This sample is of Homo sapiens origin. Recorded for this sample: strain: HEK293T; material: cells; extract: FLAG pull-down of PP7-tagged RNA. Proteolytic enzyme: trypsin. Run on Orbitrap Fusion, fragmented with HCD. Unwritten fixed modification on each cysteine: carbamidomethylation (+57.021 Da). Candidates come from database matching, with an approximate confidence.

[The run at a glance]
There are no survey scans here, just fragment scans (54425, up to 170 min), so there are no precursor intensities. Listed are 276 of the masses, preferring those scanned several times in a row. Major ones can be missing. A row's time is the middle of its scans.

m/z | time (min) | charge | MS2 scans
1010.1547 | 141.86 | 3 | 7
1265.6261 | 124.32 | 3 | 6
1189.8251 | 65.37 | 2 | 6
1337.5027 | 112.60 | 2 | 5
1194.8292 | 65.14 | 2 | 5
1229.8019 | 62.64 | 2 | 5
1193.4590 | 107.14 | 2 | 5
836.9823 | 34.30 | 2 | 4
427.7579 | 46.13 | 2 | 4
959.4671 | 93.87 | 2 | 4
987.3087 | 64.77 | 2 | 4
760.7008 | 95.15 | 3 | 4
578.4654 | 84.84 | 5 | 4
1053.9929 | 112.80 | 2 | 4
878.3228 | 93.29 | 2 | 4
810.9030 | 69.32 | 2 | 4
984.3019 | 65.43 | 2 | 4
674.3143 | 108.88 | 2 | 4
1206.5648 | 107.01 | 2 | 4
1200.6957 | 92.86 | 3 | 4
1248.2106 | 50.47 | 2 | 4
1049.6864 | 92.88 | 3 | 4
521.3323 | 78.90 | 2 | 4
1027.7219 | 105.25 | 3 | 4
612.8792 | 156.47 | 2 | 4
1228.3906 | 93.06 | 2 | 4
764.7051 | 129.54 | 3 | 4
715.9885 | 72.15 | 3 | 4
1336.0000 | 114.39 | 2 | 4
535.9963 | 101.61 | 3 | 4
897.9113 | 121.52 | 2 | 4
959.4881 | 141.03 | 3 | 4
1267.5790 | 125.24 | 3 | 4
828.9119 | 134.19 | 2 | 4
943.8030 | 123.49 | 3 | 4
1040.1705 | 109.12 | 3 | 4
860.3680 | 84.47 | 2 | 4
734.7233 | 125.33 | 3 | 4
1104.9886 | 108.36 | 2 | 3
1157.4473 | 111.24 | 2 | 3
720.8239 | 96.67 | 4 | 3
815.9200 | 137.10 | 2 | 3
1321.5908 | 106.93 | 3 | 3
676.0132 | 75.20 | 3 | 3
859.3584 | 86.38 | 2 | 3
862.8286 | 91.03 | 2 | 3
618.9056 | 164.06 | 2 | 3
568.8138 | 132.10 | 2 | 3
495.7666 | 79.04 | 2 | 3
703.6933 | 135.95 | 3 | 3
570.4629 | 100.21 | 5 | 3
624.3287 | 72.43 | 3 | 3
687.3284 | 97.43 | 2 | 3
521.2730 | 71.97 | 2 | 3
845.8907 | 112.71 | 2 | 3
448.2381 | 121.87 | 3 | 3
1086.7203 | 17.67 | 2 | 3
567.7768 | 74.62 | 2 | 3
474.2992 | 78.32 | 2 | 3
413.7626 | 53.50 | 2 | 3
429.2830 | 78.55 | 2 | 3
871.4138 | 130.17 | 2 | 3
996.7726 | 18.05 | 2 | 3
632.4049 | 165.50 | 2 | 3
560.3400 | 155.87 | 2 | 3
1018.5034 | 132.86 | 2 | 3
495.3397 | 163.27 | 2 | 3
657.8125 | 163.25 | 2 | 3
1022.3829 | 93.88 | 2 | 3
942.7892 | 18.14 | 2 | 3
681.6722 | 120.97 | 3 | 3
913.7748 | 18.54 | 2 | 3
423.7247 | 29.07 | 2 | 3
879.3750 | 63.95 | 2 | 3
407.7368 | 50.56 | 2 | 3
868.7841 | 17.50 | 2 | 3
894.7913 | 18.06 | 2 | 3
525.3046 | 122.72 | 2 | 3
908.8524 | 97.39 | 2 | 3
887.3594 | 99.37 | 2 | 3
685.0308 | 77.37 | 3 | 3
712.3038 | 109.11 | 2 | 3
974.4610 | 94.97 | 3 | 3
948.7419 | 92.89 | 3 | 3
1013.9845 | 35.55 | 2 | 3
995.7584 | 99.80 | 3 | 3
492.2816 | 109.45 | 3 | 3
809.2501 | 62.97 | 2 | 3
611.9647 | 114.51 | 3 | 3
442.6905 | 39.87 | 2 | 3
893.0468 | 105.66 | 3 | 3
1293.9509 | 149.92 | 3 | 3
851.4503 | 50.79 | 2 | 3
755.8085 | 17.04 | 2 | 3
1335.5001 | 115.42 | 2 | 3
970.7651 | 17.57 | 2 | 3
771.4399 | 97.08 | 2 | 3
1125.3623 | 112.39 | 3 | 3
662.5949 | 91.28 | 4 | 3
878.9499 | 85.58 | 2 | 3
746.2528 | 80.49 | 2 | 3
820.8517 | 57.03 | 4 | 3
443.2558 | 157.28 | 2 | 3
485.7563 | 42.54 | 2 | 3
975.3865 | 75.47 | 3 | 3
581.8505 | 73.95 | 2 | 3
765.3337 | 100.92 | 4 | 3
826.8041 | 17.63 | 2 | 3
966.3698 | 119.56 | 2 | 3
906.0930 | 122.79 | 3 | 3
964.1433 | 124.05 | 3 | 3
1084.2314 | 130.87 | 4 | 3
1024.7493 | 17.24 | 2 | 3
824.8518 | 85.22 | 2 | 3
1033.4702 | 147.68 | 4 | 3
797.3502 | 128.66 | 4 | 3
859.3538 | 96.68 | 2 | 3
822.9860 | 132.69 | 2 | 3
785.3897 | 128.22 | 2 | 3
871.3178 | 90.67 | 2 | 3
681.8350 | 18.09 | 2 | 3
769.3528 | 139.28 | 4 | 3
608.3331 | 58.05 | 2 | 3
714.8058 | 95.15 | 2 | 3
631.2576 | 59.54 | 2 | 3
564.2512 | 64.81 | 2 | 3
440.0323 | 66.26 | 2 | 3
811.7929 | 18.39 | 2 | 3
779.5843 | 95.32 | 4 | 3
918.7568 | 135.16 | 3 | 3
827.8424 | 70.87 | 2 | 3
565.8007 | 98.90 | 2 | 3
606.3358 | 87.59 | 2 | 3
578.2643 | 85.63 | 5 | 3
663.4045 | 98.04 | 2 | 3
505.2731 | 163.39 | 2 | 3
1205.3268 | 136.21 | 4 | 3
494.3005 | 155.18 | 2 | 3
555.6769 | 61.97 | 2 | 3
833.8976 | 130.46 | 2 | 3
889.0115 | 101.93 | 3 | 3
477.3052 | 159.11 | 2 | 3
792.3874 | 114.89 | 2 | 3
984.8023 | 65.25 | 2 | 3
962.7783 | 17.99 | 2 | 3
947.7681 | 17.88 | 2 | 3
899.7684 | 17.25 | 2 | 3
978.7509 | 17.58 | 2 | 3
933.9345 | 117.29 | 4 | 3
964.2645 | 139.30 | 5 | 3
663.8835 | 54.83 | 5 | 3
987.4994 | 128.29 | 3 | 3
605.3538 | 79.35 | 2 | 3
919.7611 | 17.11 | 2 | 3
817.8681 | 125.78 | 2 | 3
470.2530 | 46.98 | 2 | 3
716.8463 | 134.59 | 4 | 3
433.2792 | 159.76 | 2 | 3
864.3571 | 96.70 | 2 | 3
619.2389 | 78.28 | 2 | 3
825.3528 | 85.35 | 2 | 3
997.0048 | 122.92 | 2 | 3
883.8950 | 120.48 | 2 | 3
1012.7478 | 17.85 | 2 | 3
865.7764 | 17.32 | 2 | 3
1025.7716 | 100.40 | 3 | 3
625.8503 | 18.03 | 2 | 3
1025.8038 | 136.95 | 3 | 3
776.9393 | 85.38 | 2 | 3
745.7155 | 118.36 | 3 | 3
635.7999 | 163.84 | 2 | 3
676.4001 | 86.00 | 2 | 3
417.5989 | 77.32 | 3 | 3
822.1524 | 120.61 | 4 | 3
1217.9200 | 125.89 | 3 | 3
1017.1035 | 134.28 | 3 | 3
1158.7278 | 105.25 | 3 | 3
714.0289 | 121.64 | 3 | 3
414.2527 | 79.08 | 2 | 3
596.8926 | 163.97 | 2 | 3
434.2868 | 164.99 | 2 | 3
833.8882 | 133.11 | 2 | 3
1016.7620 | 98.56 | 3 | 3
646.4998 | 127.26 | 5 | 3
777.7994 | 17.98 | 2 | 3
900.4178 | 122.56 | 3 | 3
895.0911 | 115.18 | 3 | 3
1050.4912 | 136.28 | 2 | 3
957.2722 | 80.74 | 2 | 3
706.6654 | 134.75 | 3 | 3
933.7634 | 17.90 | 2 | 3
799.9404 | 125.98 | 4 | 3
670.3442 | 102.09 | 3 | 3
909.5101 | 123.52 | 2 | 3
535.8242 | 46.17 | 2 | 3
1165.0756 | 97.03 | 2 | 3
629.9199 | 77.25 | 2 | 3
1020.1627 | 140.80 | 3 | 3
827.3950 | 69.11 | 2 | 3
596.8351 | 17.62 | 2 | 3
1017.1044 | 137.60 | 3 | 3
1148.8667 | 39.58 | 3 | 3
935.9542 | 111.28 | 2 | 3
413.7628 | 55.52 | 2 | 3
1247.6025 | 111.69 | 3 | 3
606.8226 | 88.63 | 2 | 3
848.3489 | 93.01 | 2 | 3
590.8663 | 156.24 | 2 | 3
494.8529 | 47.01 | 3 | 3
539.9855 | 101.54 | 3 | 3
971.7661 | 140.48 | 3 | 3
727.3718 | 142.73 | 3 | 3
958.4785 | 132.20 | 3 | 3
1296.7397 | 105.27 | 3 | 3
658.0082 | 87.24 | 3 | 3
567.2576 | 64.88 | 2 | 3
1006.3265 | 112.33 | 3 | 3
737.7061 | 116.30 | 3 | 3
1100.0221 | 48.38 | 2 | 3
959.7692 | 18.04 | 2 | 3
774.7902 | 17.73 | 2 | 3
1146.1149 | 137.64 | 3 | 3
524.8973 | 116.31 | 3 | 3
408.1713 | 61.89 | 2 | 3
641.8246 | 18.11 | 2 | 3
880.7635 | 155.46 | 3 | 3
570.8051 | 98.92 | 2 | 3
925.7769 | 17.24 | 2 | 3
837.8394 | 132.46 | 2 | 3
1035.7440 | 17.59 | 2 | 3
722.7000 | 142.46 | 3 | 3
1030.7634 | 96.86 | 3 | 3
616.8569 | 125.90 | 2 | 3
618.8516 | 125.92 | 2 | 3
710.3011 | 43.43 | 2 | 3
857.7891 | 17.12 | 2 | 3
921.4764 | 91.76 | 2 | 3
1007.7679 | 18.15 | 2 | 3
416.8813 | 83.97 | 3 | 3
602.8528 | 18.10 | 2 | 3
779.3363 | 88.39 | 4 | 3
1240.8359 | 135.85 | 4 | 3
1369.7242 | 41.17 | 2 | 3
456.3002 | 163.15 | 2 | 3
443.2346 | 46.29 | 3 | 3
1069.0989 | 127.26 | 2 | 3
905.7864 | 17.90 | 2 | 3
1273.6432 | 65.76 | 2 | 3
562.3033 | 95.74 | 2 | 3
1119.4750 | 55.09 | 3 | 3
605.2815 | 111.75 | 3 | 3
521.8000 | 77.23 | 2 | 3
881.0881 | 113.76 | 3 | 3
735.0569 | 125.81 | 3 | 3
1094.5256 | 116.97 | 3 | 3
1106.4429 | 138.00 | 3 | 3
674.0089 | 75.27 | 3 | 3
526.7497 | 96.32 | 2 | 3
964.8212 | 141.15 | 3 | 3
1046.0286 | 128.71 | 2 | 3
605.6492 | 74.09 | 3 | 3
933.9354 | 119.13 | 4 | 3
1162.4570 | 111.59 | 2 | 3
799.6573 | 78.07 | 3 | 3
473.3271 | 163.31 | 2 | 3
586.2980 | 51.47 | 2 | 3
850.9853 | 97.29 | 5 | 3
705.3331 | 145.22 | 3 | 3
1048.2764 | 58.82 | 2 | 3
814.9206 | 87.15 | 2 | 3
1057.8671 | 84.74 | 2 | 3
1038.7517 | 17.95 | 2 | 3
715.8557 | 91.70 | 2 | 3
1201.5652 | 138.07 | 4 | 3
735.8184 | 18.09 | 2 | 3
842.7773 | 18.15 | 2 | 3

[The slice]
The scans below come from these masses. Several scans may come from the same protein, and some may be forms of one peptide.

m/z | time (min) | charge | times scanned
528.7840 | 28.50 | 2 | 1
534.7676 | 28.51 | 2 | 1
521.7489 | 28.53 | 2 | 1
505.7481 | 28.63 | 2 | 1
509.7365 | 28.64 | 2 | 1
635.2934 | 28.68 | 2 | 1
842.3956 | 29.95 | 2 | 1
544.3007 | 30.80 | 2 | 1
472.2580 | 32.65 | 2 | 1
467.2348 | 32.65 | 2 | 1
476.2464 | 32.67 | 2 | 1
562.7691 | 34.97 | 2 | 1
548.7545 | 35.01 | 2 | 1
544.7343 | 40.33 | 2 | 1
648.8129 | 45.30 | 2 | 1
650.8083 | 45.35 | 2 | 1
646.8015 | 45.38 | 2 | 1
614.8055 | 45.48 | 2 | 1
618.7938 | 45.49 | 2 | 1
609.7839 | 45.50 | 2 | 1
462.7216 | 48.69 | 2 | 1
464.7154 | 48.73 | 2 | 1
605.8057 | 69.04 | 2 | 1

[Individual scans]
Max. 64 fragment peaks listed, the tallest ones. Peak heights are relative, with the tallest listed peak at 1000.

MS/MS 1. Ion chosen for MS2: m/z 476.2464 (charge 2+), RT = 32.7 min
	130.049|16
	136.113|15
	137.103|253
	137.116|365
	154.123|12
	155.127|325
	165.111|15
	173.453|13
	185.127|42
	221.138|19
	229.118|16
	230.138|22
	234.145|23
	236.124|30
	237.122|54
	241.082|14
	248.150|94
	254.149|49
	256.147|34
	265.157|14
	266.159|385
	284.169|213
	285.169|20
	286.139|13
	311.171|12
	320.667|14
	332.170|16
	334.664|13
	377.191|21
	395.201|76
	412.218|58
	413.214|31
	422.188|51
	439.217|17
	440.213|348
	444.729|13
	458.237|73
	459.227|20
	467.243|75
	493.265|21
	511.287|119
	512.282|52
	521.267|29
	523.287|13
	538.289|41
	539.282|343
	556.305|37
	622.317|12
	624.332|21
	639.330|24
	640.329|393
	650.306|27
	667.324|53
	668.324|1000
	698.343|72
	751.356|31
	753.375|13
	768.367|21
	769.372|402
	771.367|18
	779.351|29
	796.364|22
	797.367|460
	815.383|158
Fragment matches: y1-18 at 137.116 | y1 at 155.127 | internal-EV at 229.118 | b2-17 at 237.122 | b2 at 254.149 | y2-18 at 266.159 | y2 at 284.169 | internal-GEV at 286.139 | b3 at 311.171 | b6^2+ at 334.664 | y3-18 at 395.201 | a4 at 412.218 | y3 at 413.214 | b4 at 440.213 | precursor-18^2+ at 467.243 | a5 at 511.287 | y4 at 512.282 | b5-18 at 521.267 | b5 at 539.282 | a6 at 640.329 | b6 at 668.324 | y6 at 698.343 | a7 at 769.372 | b7-18 at 779.351 | b7 at 797.367
Proposed peptide: SR[Label:13C(6)15N(4)]GEVEEK[Label:13C(6)15N(2)]
Chance of being right: 99%

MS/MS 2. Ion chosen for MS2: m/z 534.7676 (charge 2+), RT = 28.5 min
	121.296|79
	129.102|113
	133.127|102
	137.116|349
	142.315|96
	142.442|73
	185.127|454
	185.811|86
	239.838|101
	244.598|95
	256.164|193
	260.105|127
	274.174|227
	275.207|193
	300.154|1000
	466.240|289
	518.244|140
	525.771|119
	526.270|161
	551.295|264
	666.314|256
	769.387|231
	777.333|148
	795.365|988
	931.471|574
Fragment matches: y1 at 185.127 | b2-18 at 256.164 | b2 at 274.174 | y2 at 300.154 | y7^2+ at 466.240 | b4 at 518.244 | precursor-18^2+ at 525.771 | y4 at 551.295 | y5 at 666.314 | b6 at 769.387 | y6 at 795.365 | y7 at 931.471
Proposed peptide: HK[Label:13C(6)15N(2)]EDK[Label:13C(6)15N(2)]DDR[Label:13C(6)15N(4)]
Chance of being right: 99%

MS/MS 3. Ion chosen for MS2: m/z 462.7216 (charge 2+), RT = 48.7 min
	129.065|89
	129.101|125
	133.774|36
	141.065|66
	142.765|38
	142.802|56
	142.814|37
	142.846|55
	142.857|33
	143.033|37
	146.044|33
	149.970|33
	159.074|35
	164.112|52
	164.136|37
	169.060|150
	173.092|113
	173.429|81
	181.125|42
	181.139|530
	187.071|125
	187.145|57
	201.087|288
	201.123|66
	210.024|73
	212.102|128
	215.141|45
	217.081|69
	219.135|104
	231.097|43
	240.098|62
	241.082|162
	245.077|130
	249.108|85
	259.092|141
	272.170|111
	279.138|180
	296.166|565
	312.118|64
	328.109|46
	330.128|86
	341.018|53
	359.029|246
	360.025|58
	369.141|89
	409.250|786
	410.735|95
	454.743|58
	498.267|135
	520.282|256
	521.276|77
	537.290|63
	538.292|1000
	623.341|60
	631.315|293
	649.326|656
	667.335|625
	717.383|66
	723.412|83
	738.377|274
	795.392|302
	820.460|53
Fragment matches: internal-GA at 129.065 | a2 at 159.074 | y1-17 at 164.112 | b2-18 at 169.060 | internal-AE-28 at 173.092 | y1 at 181.139 | b2 at 187.071 | internal-AE at 201.087 | internal-EE-28 at 231.097 | b3-18 at 240.098 | internal-EE-18 at 241.082 | internal-EE at 259.092 | y2-17 at 279.138 | y2 at 296.166 | internal-AEE-18 at 312.118 | internal-AEE at 330.128 | b4-18 at 369.141 | y3 at 409.250 | y4-18 at 520.282 | y4 at 538.292 | y5-18 at 649.326 | y5 at 667.335 | y6 at 738.377 | y7 at 795.392
Proposed peptide: EGAEEIDR[Label:13C(6)]
Chance of being right: 99%

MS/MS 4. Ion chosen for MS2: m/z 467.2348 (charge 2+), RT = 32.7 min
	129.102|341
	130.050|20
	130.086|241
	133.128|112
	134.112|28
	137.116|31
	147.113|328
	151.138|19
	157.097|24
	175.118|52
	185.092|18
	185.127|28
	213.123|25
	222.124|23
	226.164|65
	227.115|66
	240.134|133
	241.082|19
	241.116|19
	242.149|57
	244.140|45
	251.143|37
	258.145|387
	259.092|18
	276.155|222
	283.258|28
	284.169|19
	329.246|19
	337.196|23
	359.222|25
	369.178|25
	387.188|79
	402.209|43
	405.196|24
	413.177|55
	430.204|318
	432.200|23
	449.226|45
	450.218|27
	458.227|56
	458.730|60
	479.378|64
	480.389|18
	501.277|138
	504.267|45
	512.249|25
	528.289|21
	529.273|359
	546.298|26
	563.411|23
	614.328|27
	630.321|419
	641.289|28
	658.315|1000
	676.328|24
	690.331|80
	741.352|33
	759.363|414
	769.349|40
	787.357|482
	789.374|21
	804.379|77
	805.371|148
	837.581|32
Fragment matches: y1-18 at 129.102 | y1-17 at 130.086 | y1 at 147.113 | b2-17 at 227.115 | internal-EE-18 at 241.082 | b2 at 244.140 | y2-18 at 258.145 | internal-EE at 259.092 | y2 at 276.155 | y3-18 at 387.188 | a4 at 402.209 | y3 at 405.196 | b4-17 at 413.177 | b4 at 430.204 | precursor-18^2+ at 458.227 | precursor-18^2+ isotope at 458.730 | a5 at 501.277 | y4 at 504.267 | b5-17 at 512.249 | b5 at 529.273 | a6 at 630.321 | b6-17 at 641.289 | b6 at 658.315 | y6 at 690.331 | a7 at 759.363 | b7-18 at 769.349 | b7 at 787.357
Proposed peptide: SRGEVEEK
Chance of being right: 99%

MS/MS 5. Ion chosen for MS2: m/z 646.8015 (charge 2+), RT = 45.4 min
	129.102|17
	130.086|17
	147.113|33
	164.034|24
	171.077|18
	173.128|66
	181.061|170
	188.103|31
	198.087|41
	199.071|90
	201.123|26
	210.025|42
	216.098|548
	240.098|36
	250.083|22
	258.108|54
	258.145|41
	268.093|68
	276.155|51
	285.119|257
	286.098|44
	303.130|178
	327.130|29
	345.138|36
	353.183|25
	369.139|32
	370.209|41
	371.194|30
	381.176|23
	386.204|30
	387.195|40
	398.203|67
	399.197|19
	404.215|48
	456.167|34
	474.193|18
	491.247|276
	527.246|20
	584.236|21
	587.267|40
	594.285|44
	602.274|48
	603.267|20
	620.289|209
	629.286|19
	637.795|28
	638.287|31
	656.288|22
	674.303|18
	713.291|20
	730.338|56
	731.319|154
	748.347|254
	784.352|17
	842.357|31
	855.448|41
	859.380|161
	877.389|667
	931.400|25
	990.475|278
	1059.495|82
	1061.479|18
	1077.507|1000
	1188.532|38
Fragment matches: y1-18 at 129.102 | y1-17 at 130.086 | y1 at 147.113 | internal-SI-28 at 173.128 | a2 at 188.103 | b2-18 at 198.087 | b2-17 at 199.071 | internal-SI at 201.123 | b2 at 216.098 | internal-EQ-18 at 240.098 | internal-EQ at 258.108 | y2-18 at 258.145 | y2 at 276.155 | b3-18 at 285.119 | b3 at 303.130 | internal-QES-18 at 327.130 | internal-QES at 345.138 | internal-IEQ-18 at 353.183 | internal-IEQ at 371.194 | y3-18 at 386.204 | b4-18 at 398.203 | y3 at 404.215 | y4 at 491.247 | b5-18 at 527.246 | y10-18^2+ at 594.285 | y5-18 at 602.274 | y5-17 at 603.267 | y5 at 620.289 | precursor-18^2+ at 637.795 | precursor-17^2+ at 638.287 | b6-17 at 656.288 | y6-18 at 730.338 | y6-17 at 731.319 | y6 at 748.347 | b7-18 at 784.352 | y7-18 at 859.380 | y7 at 877.389 | y8 at 990.475 | y9-18 at 1059.495 | y9 at 1077.507 | y10-17 at 1188.532
Proposed peptide: SQSIEQESQEK
Chance of being right: 99%

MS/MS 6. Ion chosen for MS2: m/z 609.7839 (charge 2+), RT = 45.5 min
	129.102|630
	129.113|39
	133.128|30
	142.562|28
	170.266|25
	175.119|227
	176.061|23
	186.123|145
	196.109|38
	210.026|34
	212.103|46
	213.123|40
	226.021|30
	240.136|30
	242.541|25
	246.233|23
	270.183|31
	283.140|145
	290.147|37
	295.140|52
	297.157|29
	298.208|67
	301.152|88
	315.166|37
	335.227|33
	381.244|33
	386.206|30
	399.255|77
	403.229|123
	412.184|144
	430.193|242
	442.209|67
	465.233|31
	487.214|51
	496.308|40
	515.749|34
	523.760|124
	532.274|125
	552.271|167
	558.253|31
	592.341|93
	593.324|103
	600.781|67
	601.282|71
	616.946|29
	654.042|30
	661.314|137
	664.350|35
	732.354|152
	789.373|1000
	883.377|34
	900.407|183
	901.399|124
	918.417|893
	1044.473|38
Fragment matches: imm R at 129.113 | y1 at 175.119 | internal-GK at 186.123 | b3-18 at 283.140 | y2 at 290.147 | internal-GKE-18 at 297.157 | b3 at 301.152 | internal-GKE at 315.166 | y3-17 at 386.206 | y3 at 403.229 | b4-18 at 412.184 | b4 at 430.193 | b5 at 487.214 | y9^2+ at 523.760 | y4 at 532.274 | y10^2+ at 552.271 | b6 at 558.253 | precursor-18^2+ at 600.781 | precursor-18^2+ isotope at 601.282 | y5 at 661.314 | y6 at 732.354 | y7 at 789.373 | y8-18 at 900.407 | y8-17 at 901.399 | y8 at 918.417
Proposed peptide: DGKEGAEEIDR
Chance of being right: 99%

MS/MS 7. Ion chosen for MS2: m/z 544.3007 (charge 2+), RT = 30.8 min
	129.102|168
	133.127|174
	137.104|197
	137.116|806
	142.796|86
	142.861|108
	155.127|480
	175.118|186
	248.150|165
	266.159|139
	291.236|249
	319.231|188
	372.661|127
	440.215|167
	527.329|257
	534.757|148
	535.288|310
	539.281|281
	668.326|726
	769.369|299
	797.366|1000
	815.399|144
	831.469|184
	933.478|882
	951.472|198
Against scan 1, this peptide measures about 136.11 Da heavier. Shared peaks include that scan's b4, b5, b6, b7 and y1.
Fragment matches: y1-18 at 137.116 | y1 at 155.127 | y4-18^2+ at 266.159 | y2 at 291.236 | b4 at 440.215 | b5 at 539.281 | b6 at 668.326 | a7 at 769.369 | b7 at 797.366 | b8 at 933.478
Proposed peptide: SR[Label:13C(6)15N(4)]GEVEEK[Label:13C(6)15N(2)]K[Label:13C(6)15N(2)]
Chance of being right: 99%

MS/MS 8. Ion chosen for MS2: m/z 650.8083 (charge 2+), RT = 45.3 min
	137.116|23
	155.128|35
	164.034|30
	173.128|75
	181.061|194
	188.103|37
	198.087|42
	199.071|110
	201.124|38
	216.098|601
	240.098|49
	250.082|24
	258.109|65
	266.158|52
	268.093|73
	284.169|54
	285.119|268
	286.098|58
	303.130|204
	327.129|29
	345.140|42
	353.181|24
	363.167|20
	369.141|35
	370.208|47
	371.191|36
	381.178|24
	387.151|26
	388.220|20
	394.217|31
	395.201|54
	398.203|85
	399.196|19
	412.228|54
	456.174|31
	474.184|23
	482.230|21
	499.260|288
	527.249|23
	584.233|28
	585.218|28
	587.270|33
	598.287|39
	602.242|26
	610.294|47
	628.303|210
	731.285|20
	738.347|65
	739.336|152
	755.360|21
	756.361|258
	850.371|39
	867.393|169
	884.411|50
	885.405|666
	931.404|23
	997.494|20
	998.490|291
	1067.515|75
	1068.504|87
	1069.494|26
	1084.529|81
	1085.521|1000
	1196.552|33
Relative to scan 5, the neutral mass is about 8.01 Da heavier. The peaks in common include scan 5's b2 and b3. Moved by the same mass: scan 5's y1 to 155.128, y2 to 284.169, y3 to 412.228, y4 to 499.260, y5 to 628.303.
Fragment matches: y1-18 at 137.116 | y1 at 155.128 | internal-SI-28 at 173.128 | a2 at 188.103 | b2-18 at 198.087 | b2-17 at 199.071 | internal-SI at 201.124 | b2 at 216.098 | internal-EQ-18 at 240.098 | internal-EQ at 258.109 | y2-18 at 266.158 | y2 at 284.169 | b3-18 at 285.119 | b3 at 303.130 | internal-QES-18 at 327.129 | internal-QES at 345.140 | internal-IEQ-18 at 353.181 | internal-EQE-18 at 369.141 | internal-IEQ at 371.191 | internal-EQE at 387.151 | y3-18 at 394.217 | y3-17 at 395.201 | b4-18 at 398.203 | y3 at 412.228 | internal-EQES at 474.184 | y4-17 at 482.230 | y4 at 499.260 | b5-18 at 527.249 | y10-18^2+ at 598.287 | y5-18 at 610.294 | y5 at 628.303 | y6-18 at 738.347 | y6-17 at 739.336 | y6 at 756.361 | y7-18 at 867.393 | y7 at 885.405 | y8 at 998.490 | y9-18 at 1067.515 | y9 at 1085.521 | y10-17 at 1196.552
Proposed peptide: SQSIEQESQEK[Label:13C(6)15N(2)]
Chance of being right: 99%

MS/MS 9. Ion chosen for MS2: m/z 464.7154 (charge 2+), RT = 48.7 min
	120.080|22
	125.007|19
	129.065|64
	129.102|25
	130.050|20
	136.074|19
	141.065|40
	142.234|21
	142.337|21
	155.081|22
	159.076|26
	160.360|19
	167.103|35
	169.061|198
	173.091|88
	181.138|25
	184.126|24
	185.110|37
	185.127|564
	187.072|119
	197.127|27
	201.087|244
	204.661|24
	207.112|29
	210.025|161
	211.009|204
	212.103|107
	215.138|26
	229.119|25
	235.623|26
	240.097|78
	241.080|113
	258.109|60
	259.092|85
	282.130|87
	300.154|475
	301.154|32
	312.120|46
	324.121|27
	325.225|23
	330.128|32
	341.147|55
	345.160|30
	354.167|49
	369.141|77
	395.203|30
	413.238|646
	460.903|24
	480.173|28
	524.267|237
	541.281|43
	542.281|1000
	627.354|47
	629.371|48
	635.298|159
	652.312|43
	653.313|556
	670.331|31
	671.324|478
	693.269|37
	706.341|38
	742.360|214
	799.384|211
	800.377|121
Relative to scan 3, the neutral mass is about 3.99 Da heavier. The peaks in common include scan 3's b2. Moved by the same mass: scan 3's y1 to 185.127, y2 to 300.154, y3 to 413.238, y4 to 542.281, y5 to 671.324.
Fragment matches: internal-GA at 129.065 | a2 at 159.076 | b2-18 at 169.061 | internal-AE-28 at 173.091 | y1 at 185.127 | b2 at 187.072 | internal-AE at 201.087 | internal-ID at 229.119 | b3-18 at 240.097 | internal-EE-18 at 241.080 | b3 at 258.109 | internal-EE at 259.092 | y2 at 300.154 | internal-AEE-18 at 312.120 | internal-AEE at 330.128 | b4-18 at 369.141 | y3 at 413.238 | y4-18 at 524.267 | y4 at 542.281 | y5-18 at 653.313 | y5 at 671.324 | y6 at 742.360 | y7 at 799.384
Proposed peptide: EGAEEIDR[Label:13C(6)15N(4)]
Chance of being right: 99%

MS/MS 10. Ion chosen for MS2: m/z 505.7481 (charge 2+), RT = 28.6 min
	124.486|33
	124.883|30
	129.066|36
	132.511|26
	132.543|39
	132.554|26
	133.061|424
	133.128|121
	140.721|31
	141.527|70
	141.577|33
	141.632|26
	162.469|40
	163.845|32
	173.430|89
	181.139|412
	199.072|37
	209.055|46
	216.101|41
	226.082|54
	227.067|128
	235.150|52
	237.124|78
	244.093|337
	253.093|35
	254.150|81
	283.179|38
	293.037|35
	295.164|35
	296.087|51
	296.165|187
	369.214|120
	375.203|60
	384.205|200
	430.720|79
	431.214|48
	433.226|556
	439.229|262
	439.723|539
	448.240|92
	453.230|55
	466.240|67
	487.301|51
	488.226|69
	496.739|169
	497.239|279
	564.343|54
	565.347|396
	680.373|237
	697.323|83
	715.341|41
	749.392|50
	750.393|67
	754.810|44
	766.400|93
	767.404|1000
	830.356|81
Fragment matches: y1 at 181.139 | a2 at 216.101 | b2-18 at 226.082 | b2-17 at 227.067 | b2 at 244.093 | internal-HD at 253.093 | y4^2+ at 283.179 | y2 at 296.165 | y6-18^2+ at 375.203 | y6^2+ at 384.205 | y3 at 433.226 | y7-18^2+ at 439.229 | y7-17^2+ at 439.723 | y7^2+ at 448.240 | precursor-18^2+ at 496.739 | precursor-17^2+ at 497.239 | y4 at 565.347 | y5 at 680.373 | b6-18 at 697.323 | b6 at 715.341 | y6-18 at 749.392 | y6 at 767.404 | b7 at 830.356
Proposed peptide: DQSDK[Label:2H(4)]HDR[Label:13C(6)]
Chance of being right: 99%

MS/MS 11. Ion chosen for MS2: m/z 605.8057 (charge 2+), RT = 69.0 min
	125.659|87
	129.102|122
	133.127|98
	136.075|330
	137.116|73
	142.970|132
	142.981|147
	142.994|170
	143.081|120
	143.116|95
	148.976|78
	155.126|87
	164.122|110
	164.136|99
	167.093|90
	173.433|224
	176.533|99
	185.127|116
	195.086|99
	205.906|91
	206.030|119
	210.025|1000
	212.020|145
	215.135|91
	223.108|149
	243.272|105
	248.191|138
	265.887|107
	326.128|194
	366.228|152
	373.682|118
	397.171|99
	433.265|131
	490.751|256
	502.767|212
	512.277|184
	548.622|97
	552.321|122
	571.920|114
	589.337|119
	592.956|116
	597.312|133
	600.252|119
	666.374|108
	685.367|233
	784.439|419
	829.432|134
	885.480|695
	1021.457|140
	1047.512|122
Fragment matches: y1 at 185.127 | b3 at 326.128 | y8-18^2+ at 502.767 | y5 at 685.367 | y6 at 784.439 | y7 at 885.480
Proposed peptide: MGHTVTVWNR[Label:13C(6)15N(4)]
Chance of being right: 60%

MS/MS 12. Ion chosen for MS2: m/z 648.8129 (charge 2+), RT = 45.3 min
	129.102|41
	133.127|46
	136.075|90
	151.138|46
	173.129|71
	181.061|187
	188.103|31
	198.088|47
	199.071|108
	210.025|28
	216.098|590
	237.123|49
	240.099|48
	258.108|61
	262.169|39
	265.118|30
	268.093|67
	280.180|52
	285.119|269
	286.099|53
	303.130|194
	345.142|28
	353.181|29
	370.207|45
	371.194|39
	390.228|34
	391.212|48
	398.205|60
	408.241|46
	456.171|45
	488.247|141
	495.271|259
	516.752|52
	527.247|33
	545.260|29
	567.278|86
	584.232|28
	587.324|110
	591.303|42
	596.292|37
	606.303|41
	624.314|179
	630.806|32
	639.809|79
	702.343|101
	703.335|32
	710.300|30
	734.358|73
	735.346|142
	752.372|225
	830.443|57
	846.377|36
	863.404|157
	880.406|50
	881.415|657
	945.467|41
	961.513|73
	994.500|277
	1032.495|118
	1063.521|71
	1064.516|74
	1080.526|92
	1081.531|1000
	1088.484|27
Against scan 5, the neutral mass is about 4.02 Da heavier. Shared peaks include scan 5's b2 and b3. Moved by the same mass: scan 5's y1 to 151.138, y2 to 280.180, y3 to 408.241, y4 to 495.271, y5 to 624.314.
Fragment matches: y1-18 at 133.127 | y1 at 151.138 | a2 at 188.103 | b2-18 at 198.088 | b2-17 at 199.071 | b2 at 216.098 | internal-EQ-18 at 240.099 | internal-EQ at 258.108 | y2-18 at 262.169 | y2 at 280.180 | b3-18 at 285.119 | b3 at 303.130 | internal-QES at 345.142 | internal-IEQ-18 at 353.181 | internal-IEQ at 371.194 | y3-18 at 390.228 | y3-17 at 391.212 | b4-18 at 398.205 | y3 at 408.241 | y4 at 495.271 | b5-18 at 527.247 | b5 at 545.260 | y10-18^2+ at 596.292 | y5-18 at 606.303 | y5 at 624.314 | precursor-18^2+ at 639.809 | y6-18 at 734.358 | y6-17 at 735.346 | y6 at 752.372 | y7-18 at 863.404 | y7 at 881.415 | y8 at 994.500 | y9-18 at 1063.521 | y9-18 isotope at 1064.516 | y9 at 1081.531
Proposed peptide: SQSIEQESQEK[Label:2H(4)]
Chance of being right: 99%

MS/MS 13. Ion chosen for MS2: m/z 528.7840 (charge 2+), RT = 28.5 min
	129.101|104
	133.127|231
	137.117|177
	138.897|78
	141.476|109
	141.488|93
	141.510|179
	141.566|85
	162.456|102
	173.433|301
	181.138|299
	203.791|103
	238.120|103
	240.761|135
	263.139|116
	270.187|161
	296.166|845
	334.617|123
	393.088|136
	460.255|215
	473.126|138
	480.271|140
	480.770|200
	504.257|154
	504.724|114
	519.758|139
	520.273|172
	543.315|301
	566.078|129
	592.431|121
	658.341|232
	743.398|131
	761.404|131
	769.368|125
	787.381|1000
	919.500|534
Fragment matches: y1 at 181.138 | b2 at 270.187 | y2 at 296.166 | y7^2+ at 460.255 | precursor-17^2+ at 520.273 | y4 at 543.315 | y5 at 658.341 | b6-18 at 743.398 | b6 at 761.404 | y6-18 at 769.368 | y6 at 787.381 | y7 at 919.500
Proposed peptide: HK[Label:2H(4)]EDK[Label:2H(4)]DDR[Label:13C(6)]
Chance of being right: 99%

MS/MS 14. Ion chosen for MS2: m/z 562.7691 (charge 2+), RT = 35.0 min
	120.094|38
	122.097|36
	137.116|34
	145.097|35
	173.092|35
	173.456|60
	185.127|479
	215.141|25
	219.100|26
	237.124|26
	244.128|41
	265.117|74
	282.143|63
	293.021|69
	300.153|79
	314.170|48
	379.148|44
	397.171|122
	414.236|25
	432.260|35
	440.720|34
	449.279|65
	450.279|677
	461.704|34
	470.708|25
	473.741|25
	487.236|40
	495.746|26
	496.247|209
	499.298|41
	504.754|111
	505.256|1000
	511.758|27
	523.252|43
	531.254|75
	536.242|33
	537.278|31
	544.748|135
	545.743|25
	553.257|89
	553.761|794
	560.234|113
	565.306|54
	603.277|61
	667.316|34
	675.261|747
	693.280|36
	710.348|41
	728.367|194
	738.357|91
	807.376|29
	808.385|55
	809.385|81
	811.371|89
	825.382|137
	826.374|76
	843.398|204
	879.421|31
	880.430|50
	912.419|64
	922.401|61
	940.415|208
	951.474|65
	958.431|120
Fragment matches: y1 at 185.127 | b2-17 at 265.117 | b2 at 282.143 | y2 at 314.170 | b3 at 397.171 | y3 at 450.279 | b7-18^2+ at 461.704 | b7^2+ at 470.708 | y7-18^2+ at 496.247 | y7^2+ at 505.256 | precursor-18^2+ at 553.761 | b4 at 560.234 | y4 at 565.306 | b5 at 675.261 | y5 at 728.367 | b6 at 811.371 | y6-18 at 825.382 | y6-17 at 826.374 | y6 at 843.398 | a7 at 912.419 | b7-18 at 922.401 | b7 at 940.415
Proposed peptide: DR[Label:13C(6)15N(4)]DYDK[Label:13C(6)15N(2)]ER[Label:13C(6)15N(4)]
Chance of being right: 99%

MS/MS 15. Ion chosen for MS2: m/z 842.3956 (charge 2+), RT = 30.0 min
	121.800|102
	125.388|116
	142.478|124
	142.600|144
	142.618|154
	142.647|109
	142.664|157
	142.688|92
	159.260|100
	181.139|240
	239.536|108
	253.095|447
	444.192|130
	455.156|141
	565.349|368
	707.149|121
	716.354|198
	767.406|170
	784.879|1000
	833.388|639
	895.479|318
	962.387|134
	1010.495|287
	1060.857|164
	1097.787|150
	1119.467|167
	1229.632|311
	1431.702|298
Relative to scan 10, the neutral mass is about 673.29 Da heavier. The peaks in common include scan 10's y1, y4 and y6. Moved by the same mass, divided by the ion's charge: that scan's y7^2+ to 784.879 (y13^2+ here).
Fragment matches: y1 at 181.139 | b2 at 253.095 | b4 at 455.156 | y4 at 565.349 | y12^2+ at 716.354 | y6 at 767.406 | y13^2+ at 784.879 | precursor-18^2+ at 833.388 | y7 at 895.479 | y8 at 1010.495 | b10 at 1119.467 | y10 at 1229.632 | y12 at 1431.702
Proposed peptide: DHSDSK[Label:2H(4)]DQSDK[Label:2H(4)]HDR[Label:13C(6)]
Chance of being right: 99%

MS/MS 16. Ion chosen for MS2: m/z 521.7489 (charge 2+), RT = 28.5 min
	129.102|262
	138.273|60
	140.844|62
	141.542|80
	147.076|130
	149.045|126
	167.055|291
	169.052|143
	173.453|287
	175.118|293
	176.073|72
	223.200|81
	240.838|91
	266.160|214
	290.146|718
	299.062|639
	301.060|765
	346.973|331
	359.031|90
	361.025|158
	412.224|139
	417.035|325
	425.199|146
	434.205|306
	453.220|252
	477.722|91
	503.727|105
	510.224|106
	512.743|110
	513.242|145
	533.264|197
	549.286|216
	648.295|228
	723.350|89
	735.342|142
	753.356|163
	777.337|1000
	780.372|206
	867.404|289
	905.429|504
Fragment matches: y1 at 175.118 | b2 at 266.160 | y2 at 290.146 | y7^2+ at 453.220 | b4 at 510.224 | precursor-18^2+ at 512.743 | precursor-17^2+ at 513.242 | y4 at 533.264 | y5 at 648.295 | b6-18 at 735.342 | b6 at 753.356 | y6 at 777.337 | y7 at 905.429
Proposed peptide: HKEDKDDR
Chance of being right: 99%

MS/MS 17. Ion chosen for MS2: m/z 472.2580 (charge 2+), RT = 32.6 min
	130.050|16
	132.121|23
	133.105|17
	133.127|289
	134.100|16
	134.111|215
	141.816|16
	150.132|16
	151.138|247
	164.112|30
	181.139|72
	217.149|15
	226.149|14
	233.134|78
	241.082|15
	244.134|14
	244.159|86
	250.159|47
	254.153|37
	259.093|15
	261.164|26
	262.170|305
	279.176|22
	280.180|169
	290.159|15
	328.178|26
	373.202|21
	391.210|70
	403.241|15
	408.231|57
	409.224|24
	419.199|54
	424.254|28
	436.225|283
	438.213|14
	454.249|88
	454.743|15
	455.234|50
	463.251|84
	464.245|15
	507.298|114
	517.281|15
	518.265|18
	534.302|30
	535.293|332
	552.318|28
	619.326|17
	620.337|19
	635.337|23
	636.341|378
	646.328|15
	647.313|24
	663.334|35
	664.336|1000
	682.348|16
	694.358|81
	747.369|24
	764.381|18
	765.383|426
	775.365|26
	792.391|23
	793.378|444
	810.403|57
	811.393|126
Fragment matches: y1-18 at 133.127 | y1-17 at 134.111 | y1 at 151.138 | b2-17 at 233.134 | internal-EE-18 at 241.082 | b2 at 250.159 | internal-EE at 259.093 | y2-18 at 262.170 | y2 at 280.180 | b3-17 at 290.159 | y3-18 at 391.210 | a4 at 408.231 | y3 at 409.224 | b4-17 at 419.199 | b4 at 436.225 | precursor-18^2+ at 463.251 | a5 at 507.298 | b5-18 at 517.281 | b5-17 at 518.265 | b5 at 535.293 | y5-18 at 619.326 | a6 at 636.341 | b6-18 at 646.328 | b6-17 at 647.313 | b6 at 664.336 | y6 at 694.358 | a7 at 765.383 | b7-18 at 775.365 | b7 at 793.378
Proposed peptide: SR[Label:13C(6)]GEVEEK[Label:2H(4)]
Chance of being right: 99%

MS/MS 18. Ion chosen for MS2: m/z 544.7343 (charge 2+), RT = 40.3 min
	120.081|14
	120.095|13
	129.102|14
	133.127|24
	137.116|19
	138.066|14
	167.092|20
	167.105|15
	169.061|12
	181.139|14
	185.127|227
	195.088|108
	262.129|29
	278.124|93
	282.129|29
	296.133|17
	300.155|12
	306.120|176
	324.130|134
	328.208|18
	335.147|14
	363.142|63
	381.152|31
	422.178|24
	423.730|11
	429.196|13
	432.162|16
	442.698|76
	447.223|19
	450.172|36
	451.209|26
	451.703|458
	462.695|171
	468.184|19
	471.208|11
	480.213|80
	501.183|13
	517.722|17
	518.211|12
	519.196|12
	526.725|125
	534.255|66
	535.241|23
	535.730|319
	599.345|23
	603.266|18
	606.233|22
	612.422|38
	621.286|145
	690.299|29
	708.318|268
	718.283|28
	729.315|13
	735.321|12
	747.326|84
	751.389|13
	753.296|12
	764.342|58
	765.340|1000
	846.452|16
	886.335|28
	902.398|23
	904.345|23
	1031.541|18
Fragment matches: imm F at 120.081 | internal-GH-28 at 167.092 | b2-18 at 169.061 | y1 at 185.127 | internal-GH at 195.088 | a3 at 296.133 | y2 at 300.155 | b3-18 at 306.120 | b3 at 324.130 | b4-18 at 363.142 | b4 at 381.152 | y8-18^2+ at 442.698 | y3 at 447.223 | b5-18 at 450.172 | y8^2+ at 451.703 | b5 at 468.184 | y9-18^2+ at 471.208 | y9^2+ at 480.213 | y4 at 534.255 | precursor-18^2+ at 535.730 | y5 at 621.286 | y6 at 708.318 | y7-18 at 747.326 | y7 at 765.340 | b9-18 at 886.335 | y8 at 902.398 | b9 at 904.345
Proposed peptide: EGHGSSSFDR[Label:13C(6)15N(4)]
Chance of being right: 99%

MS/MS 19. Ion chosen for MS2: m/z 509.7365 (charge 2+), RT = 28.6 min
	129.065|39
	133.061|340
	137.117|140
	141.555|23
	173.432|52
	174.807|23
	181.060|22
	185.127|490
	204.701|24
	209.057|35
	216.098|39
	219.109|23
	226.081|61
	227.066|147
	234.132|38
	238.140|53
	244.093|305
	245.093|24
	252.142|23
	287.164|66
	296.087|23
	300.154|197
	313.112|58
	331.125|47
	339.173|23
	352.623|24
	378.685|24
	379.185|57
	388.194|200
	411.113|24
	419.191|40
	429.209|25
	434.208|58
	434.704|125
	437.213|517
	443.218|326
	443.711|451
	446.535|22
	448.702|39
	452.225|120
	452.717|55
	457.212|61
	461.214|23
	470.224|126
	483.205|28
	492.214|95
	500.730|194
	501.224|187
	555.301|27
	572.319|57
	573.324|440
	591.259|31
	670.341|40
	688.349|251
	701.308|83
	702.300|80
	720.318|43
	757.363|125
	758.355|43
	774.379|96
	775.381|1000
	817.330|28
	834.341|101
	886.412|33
Relative to scan 10, the neutral mass is about 7.98 Da heavier. The peaks in common include scan 10's b2. Moved by the same mass, divided by the ion's charge: scan 10's y4 to 573.324, y4^2+ to 287.164, y5 to 688.349, y6 to 775.381, y6^2+ to 388.194.
Fragment matches: y1 at 185.127 | a2 at 216.098 | b2-18 at 226.081 | b2-17 at 227.066 | b2 at 244.093 | internal-DK[Label:13C(6)15N(2)] at 252.142 | y4^2+ at 287.164 | y2 at 300.154 | b3-18 at 313.112 | b3 at 331.125 | internal-SDK[Label:13C(6)15N(2)] at 339.173 | y6-18^2+ at 379.185 | y6^2+ at 388.194 | y3 at 437.213 | y7-18^2+ at 443.218 | y7-17^2+ at 443.711 | y7^2+ at 452.225 | precursor-18^2+ at 500.730 | precursor-17^2+ at 501.224 | y4 at 573.324 | y5-18 at 670.341 | y5 at 688.349 | b6-18 at 701.308 | y6-18 at 757.363 | y6-17 at 758.355 | y6 at 775.381 | b7 at 834.341 | y7-17 at 886.412
Proposed peptide: DQSDK[Label:13C(6)15N(2)]HDR[Label:13C(6)15N(4)]
Chance of being right: 99%

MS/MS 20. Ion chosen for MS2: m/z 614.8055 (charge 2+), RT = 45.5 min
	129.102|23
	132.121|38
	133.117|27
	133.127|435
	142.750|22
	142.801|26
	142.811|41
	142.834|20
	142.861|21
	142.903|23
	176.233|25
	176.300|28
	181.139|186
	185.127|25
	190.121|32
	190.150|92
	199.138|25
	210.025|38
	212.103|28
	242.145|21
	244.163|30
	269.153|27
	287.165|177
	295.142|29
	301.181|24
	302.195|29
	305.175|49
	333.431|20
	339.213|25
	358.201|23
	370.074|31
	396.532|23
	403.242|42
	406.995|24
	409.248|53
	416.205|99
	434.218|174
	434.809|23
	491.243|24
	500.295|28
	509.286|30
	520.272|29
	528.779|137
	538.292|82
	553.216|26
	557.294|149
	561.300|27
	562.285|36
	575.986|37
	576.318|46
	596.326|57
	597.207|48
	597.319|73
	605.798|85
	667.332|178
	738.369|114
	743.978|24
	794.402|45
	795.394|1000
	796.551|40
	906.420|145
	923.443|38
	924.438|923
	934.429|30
Against scan 3, the neutral mass is about 304.17 Da heavier. Shared peaks include scan 3's y1, y3, y4, y5, y6 and y7. Shifted by that mass: scan 3's b2 to 491.243 (b5 here).
Fragment matches: y1 at 181.139 | internal-GK[Label:2H(4)] at 190.150 | b3-18 at 287.165 | b3 at 305.175 | y3 at 409.248 | b4-18 at 416.205 | b4 at 434.218 | b5 at 491.243 | y4-18 at 520.272 | y9^2+ at 528.779 | y4 at 538.292 | y10^2+ at 557.294 | b6 at 562.285 | precursor-18^2+ at 605.798 | y5 at 667.332 | y6 at 738.369 | y7 at 795.394 | y8-18 at 906.420 | y8 at 924.438
Proposed peptide: DGK[Label:2H(4)]EGAEEIDR[Label:13C(6)]
Chance of being right: 99%

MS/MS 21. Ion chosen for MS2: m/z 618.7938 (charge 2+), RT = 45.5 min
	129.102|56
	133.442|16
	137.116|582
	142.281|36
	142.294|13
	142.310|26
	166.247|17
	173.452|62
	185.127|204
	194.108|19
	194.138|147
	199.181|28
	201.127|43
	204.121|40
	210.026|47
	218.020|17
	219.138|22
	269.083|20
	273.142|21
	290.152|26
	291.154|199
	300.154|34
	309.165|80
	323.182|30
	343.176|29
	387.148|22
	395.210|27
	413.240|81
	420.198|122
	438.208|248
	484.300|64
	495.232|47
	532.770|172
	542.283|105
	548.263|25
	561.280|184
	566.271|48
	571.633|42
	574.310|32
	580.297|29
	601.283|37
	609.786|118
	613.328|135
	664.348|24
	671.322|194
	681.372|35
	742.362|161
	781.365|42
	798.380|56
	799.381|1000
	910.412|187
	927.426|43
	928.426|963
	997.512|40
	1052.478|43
Relative to scan 9, this peptide measures about 308.16 Da heavier. Shared peaks include that scan's y1, y2, y3, y4, y5, y6 and y7. Moved by the same mass: that scan's b2 to 495.232 (b5 here), b3 to 566.271 (b6 here).
Fragment matches: y1 at 185.127 | internal-GK[Label:13C(6)15N(2)] at 194.138 | b3-18 at 291.154 | y2 at 300.154 | b3 at 309.165 | internal-GK[Label:13C(6)15N(2)]E at 323.182 | y3 at 413.240 | b4-18 at 420.198 | b4 at 438.208 | b5 at 495.232 | y9^2+ at 532.770 | y4 at 542.283 | b6-18 at 548.263 | y10^2+ at 561.280 | b6 at 566.271 | precursor-18^2+ at 609.786 | y5 at 671.322 | y6 at 742.362 | y7-18 at 781.365 | y7 at 799.381 | y8-18 at 910.412 | y8 at 928.426 | b10 at 1052.478
Proposed peptide: DGK[Label:13C(6)15N(2)]EGAEEIDR[Label:13C(6)15N(4)]
Chance of being right: 99%

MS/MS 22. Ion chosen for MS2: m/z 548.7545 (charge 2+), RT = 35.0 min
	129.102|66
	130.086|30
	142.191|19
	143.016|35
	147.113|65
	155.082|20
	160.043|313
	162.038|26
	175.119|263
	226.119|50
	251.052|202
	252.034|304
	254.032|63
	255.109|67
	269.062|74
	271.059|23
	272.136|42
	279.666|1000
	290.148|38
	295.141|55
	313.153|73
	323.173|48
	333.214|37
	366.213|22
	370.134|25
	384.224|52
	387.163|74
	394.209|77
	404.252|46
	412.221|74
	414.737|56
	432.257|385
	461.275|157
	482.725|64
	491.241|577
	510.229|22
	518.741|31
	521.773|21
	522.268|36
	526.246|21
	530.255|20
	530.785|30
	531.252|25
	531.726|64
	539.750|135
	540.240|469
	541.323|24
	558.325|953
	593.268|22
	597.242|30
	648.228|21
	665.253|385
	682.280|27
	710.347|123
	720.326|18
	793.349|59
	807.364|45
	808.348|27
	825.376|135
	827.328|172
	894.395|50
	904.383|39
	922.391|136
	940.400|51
Fragment matches: y1 at 175.119 | b2-17 at 255.109 | b2 at 272.136 | b3-17 at 370.134 | b3 at 387.163 | y3 at 432.257 | y7-17^2+ at 482.725 | y7^2+ at 491.241 | y4-17 at 530.255 | precursor-18^2+ at 539.750 | precursor-17^2+ at 540.240 | b5-17 at 648.228 | b5 at 665.253 | y5 at 710.347 | b6 at 793.349 | y6-18 at 807.364 | y6-17 at 808.348 | y6 at 825.376 | a7 at 894.395 | b7-18 at 904.383 | b7 at 922.391
Proposed peptide: DRDYDKER
Chance of being right: 99%

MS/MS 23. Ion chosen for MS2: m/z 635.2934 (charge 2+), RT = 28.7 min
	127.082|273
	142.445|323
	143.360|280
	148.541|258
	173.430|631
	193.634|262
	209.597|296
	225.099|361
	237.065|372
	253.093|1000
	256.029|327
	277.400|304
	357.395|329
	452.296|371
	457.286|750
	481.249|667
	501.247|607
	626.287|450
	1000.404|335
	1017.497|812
Fragment matches: nothing assigned
Proposed peptide: unidentified

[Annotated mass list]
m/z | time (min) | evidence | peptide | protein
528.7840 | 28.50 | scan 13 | HK[Label:2H(4)]EDK[Label:2H(4)]DDR[Label:13C(6)] | PRPF38B
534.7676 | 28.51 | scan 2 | HK[Label:13C(6)15N(2)]EDK[Label:13C(6)15N(2)]DDR[Label:13C(6)15N(4)] | PRPF38B
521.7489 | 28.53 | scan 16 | HKEDKDDR | PRPF38B
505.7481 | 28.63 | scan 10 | DQSDK[Label:2H(4)]HDR[Label:13C(6)] | PRPF38B
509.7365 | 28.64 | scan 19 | DQSDK[Label:13C(6)15N(2)]HDR[Label:13C(6)15N(4)] | PRPF38B
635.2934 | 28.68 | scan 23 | unlabelled | -
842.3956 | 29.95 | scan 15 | DHSDSK[Label:2H(4)]DQSDK[Label:2H(4)]HDR[Label:13C(6)] | PRPF38B
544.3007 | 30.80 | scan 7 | SR[Label:13C(6)15N(4)]GEVEEK[Label:13C(6)15N(2)]K[Label:13C(6)15N(2)] | PRPF38B
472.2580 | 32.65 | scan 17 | SR[Label:13C(6)]GEVEEK[Label:2H(4)] | PRPF38B
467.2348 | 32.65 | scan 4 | SRGEVEEK | PRPF38B
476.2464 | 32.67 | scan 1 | SR[Label:13C(6)15N(4)]GEVEEK[Label:13C(6)15N(2)] | PRPF38B
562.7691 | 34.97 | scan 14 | DR[Label:13C(6)15N(4)]DYDK[Label:13C(6)15N(2)]ER[Label:13C(6)15N(4)] | PRPF38B
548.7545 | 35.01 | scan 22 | DRDYDKER | PRPF38B
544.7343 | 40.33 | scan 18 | EGHGSSSFDR[Label:13C(6)15N(4)] | PRPF38B
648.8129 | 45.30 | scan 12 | SQSIEQESQEK[Label:2H(4)] | PRPF38B
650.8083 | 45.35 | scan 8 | SQSIEQESQEK[Label:13C(6)15N(2)] | PRPF38B
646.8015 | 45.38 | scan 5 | SQSIEQESQEK | PRPF38B
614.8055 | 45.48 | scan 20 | DGK[Label:2H(4)]EGAEEIDR[Label:13C(6)] | PRPF38B
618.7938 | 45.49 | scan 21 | DGK[Label:13C(6)15N(2)]EGAEEIDR[Label:13C(6)15N(4)] | PRPF38B
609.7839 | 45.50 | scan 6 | DGKEGAEEIDR | PRPF38B
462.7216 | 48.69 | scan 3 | EGAEEIDR[Label:13C(6)] | PRPF38B
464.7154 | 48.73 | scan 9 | EGAEEIDR[Label:13C(6)15N(4)] | PRPF38B
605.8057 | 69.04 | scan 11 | MGHTVTVWNR[Label:13C(6)15N(4)] (uncertain) | GLYR1, if the peptide is right

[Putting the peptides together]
- Scans 1, 2, 3, 4, 5, 6, 7, 8, 9, 10, 12, 13, 14, 15, 16, 17, 18, 19, 20, 21 and 22: 10 peptides of Pre-mRNA-splicing factor 38B (PRPF38B, Q5VTL8). These scans cover residues 243-253, 284-293, 367-374, 394-410, 511-524 and 527-537 of its 546 residues.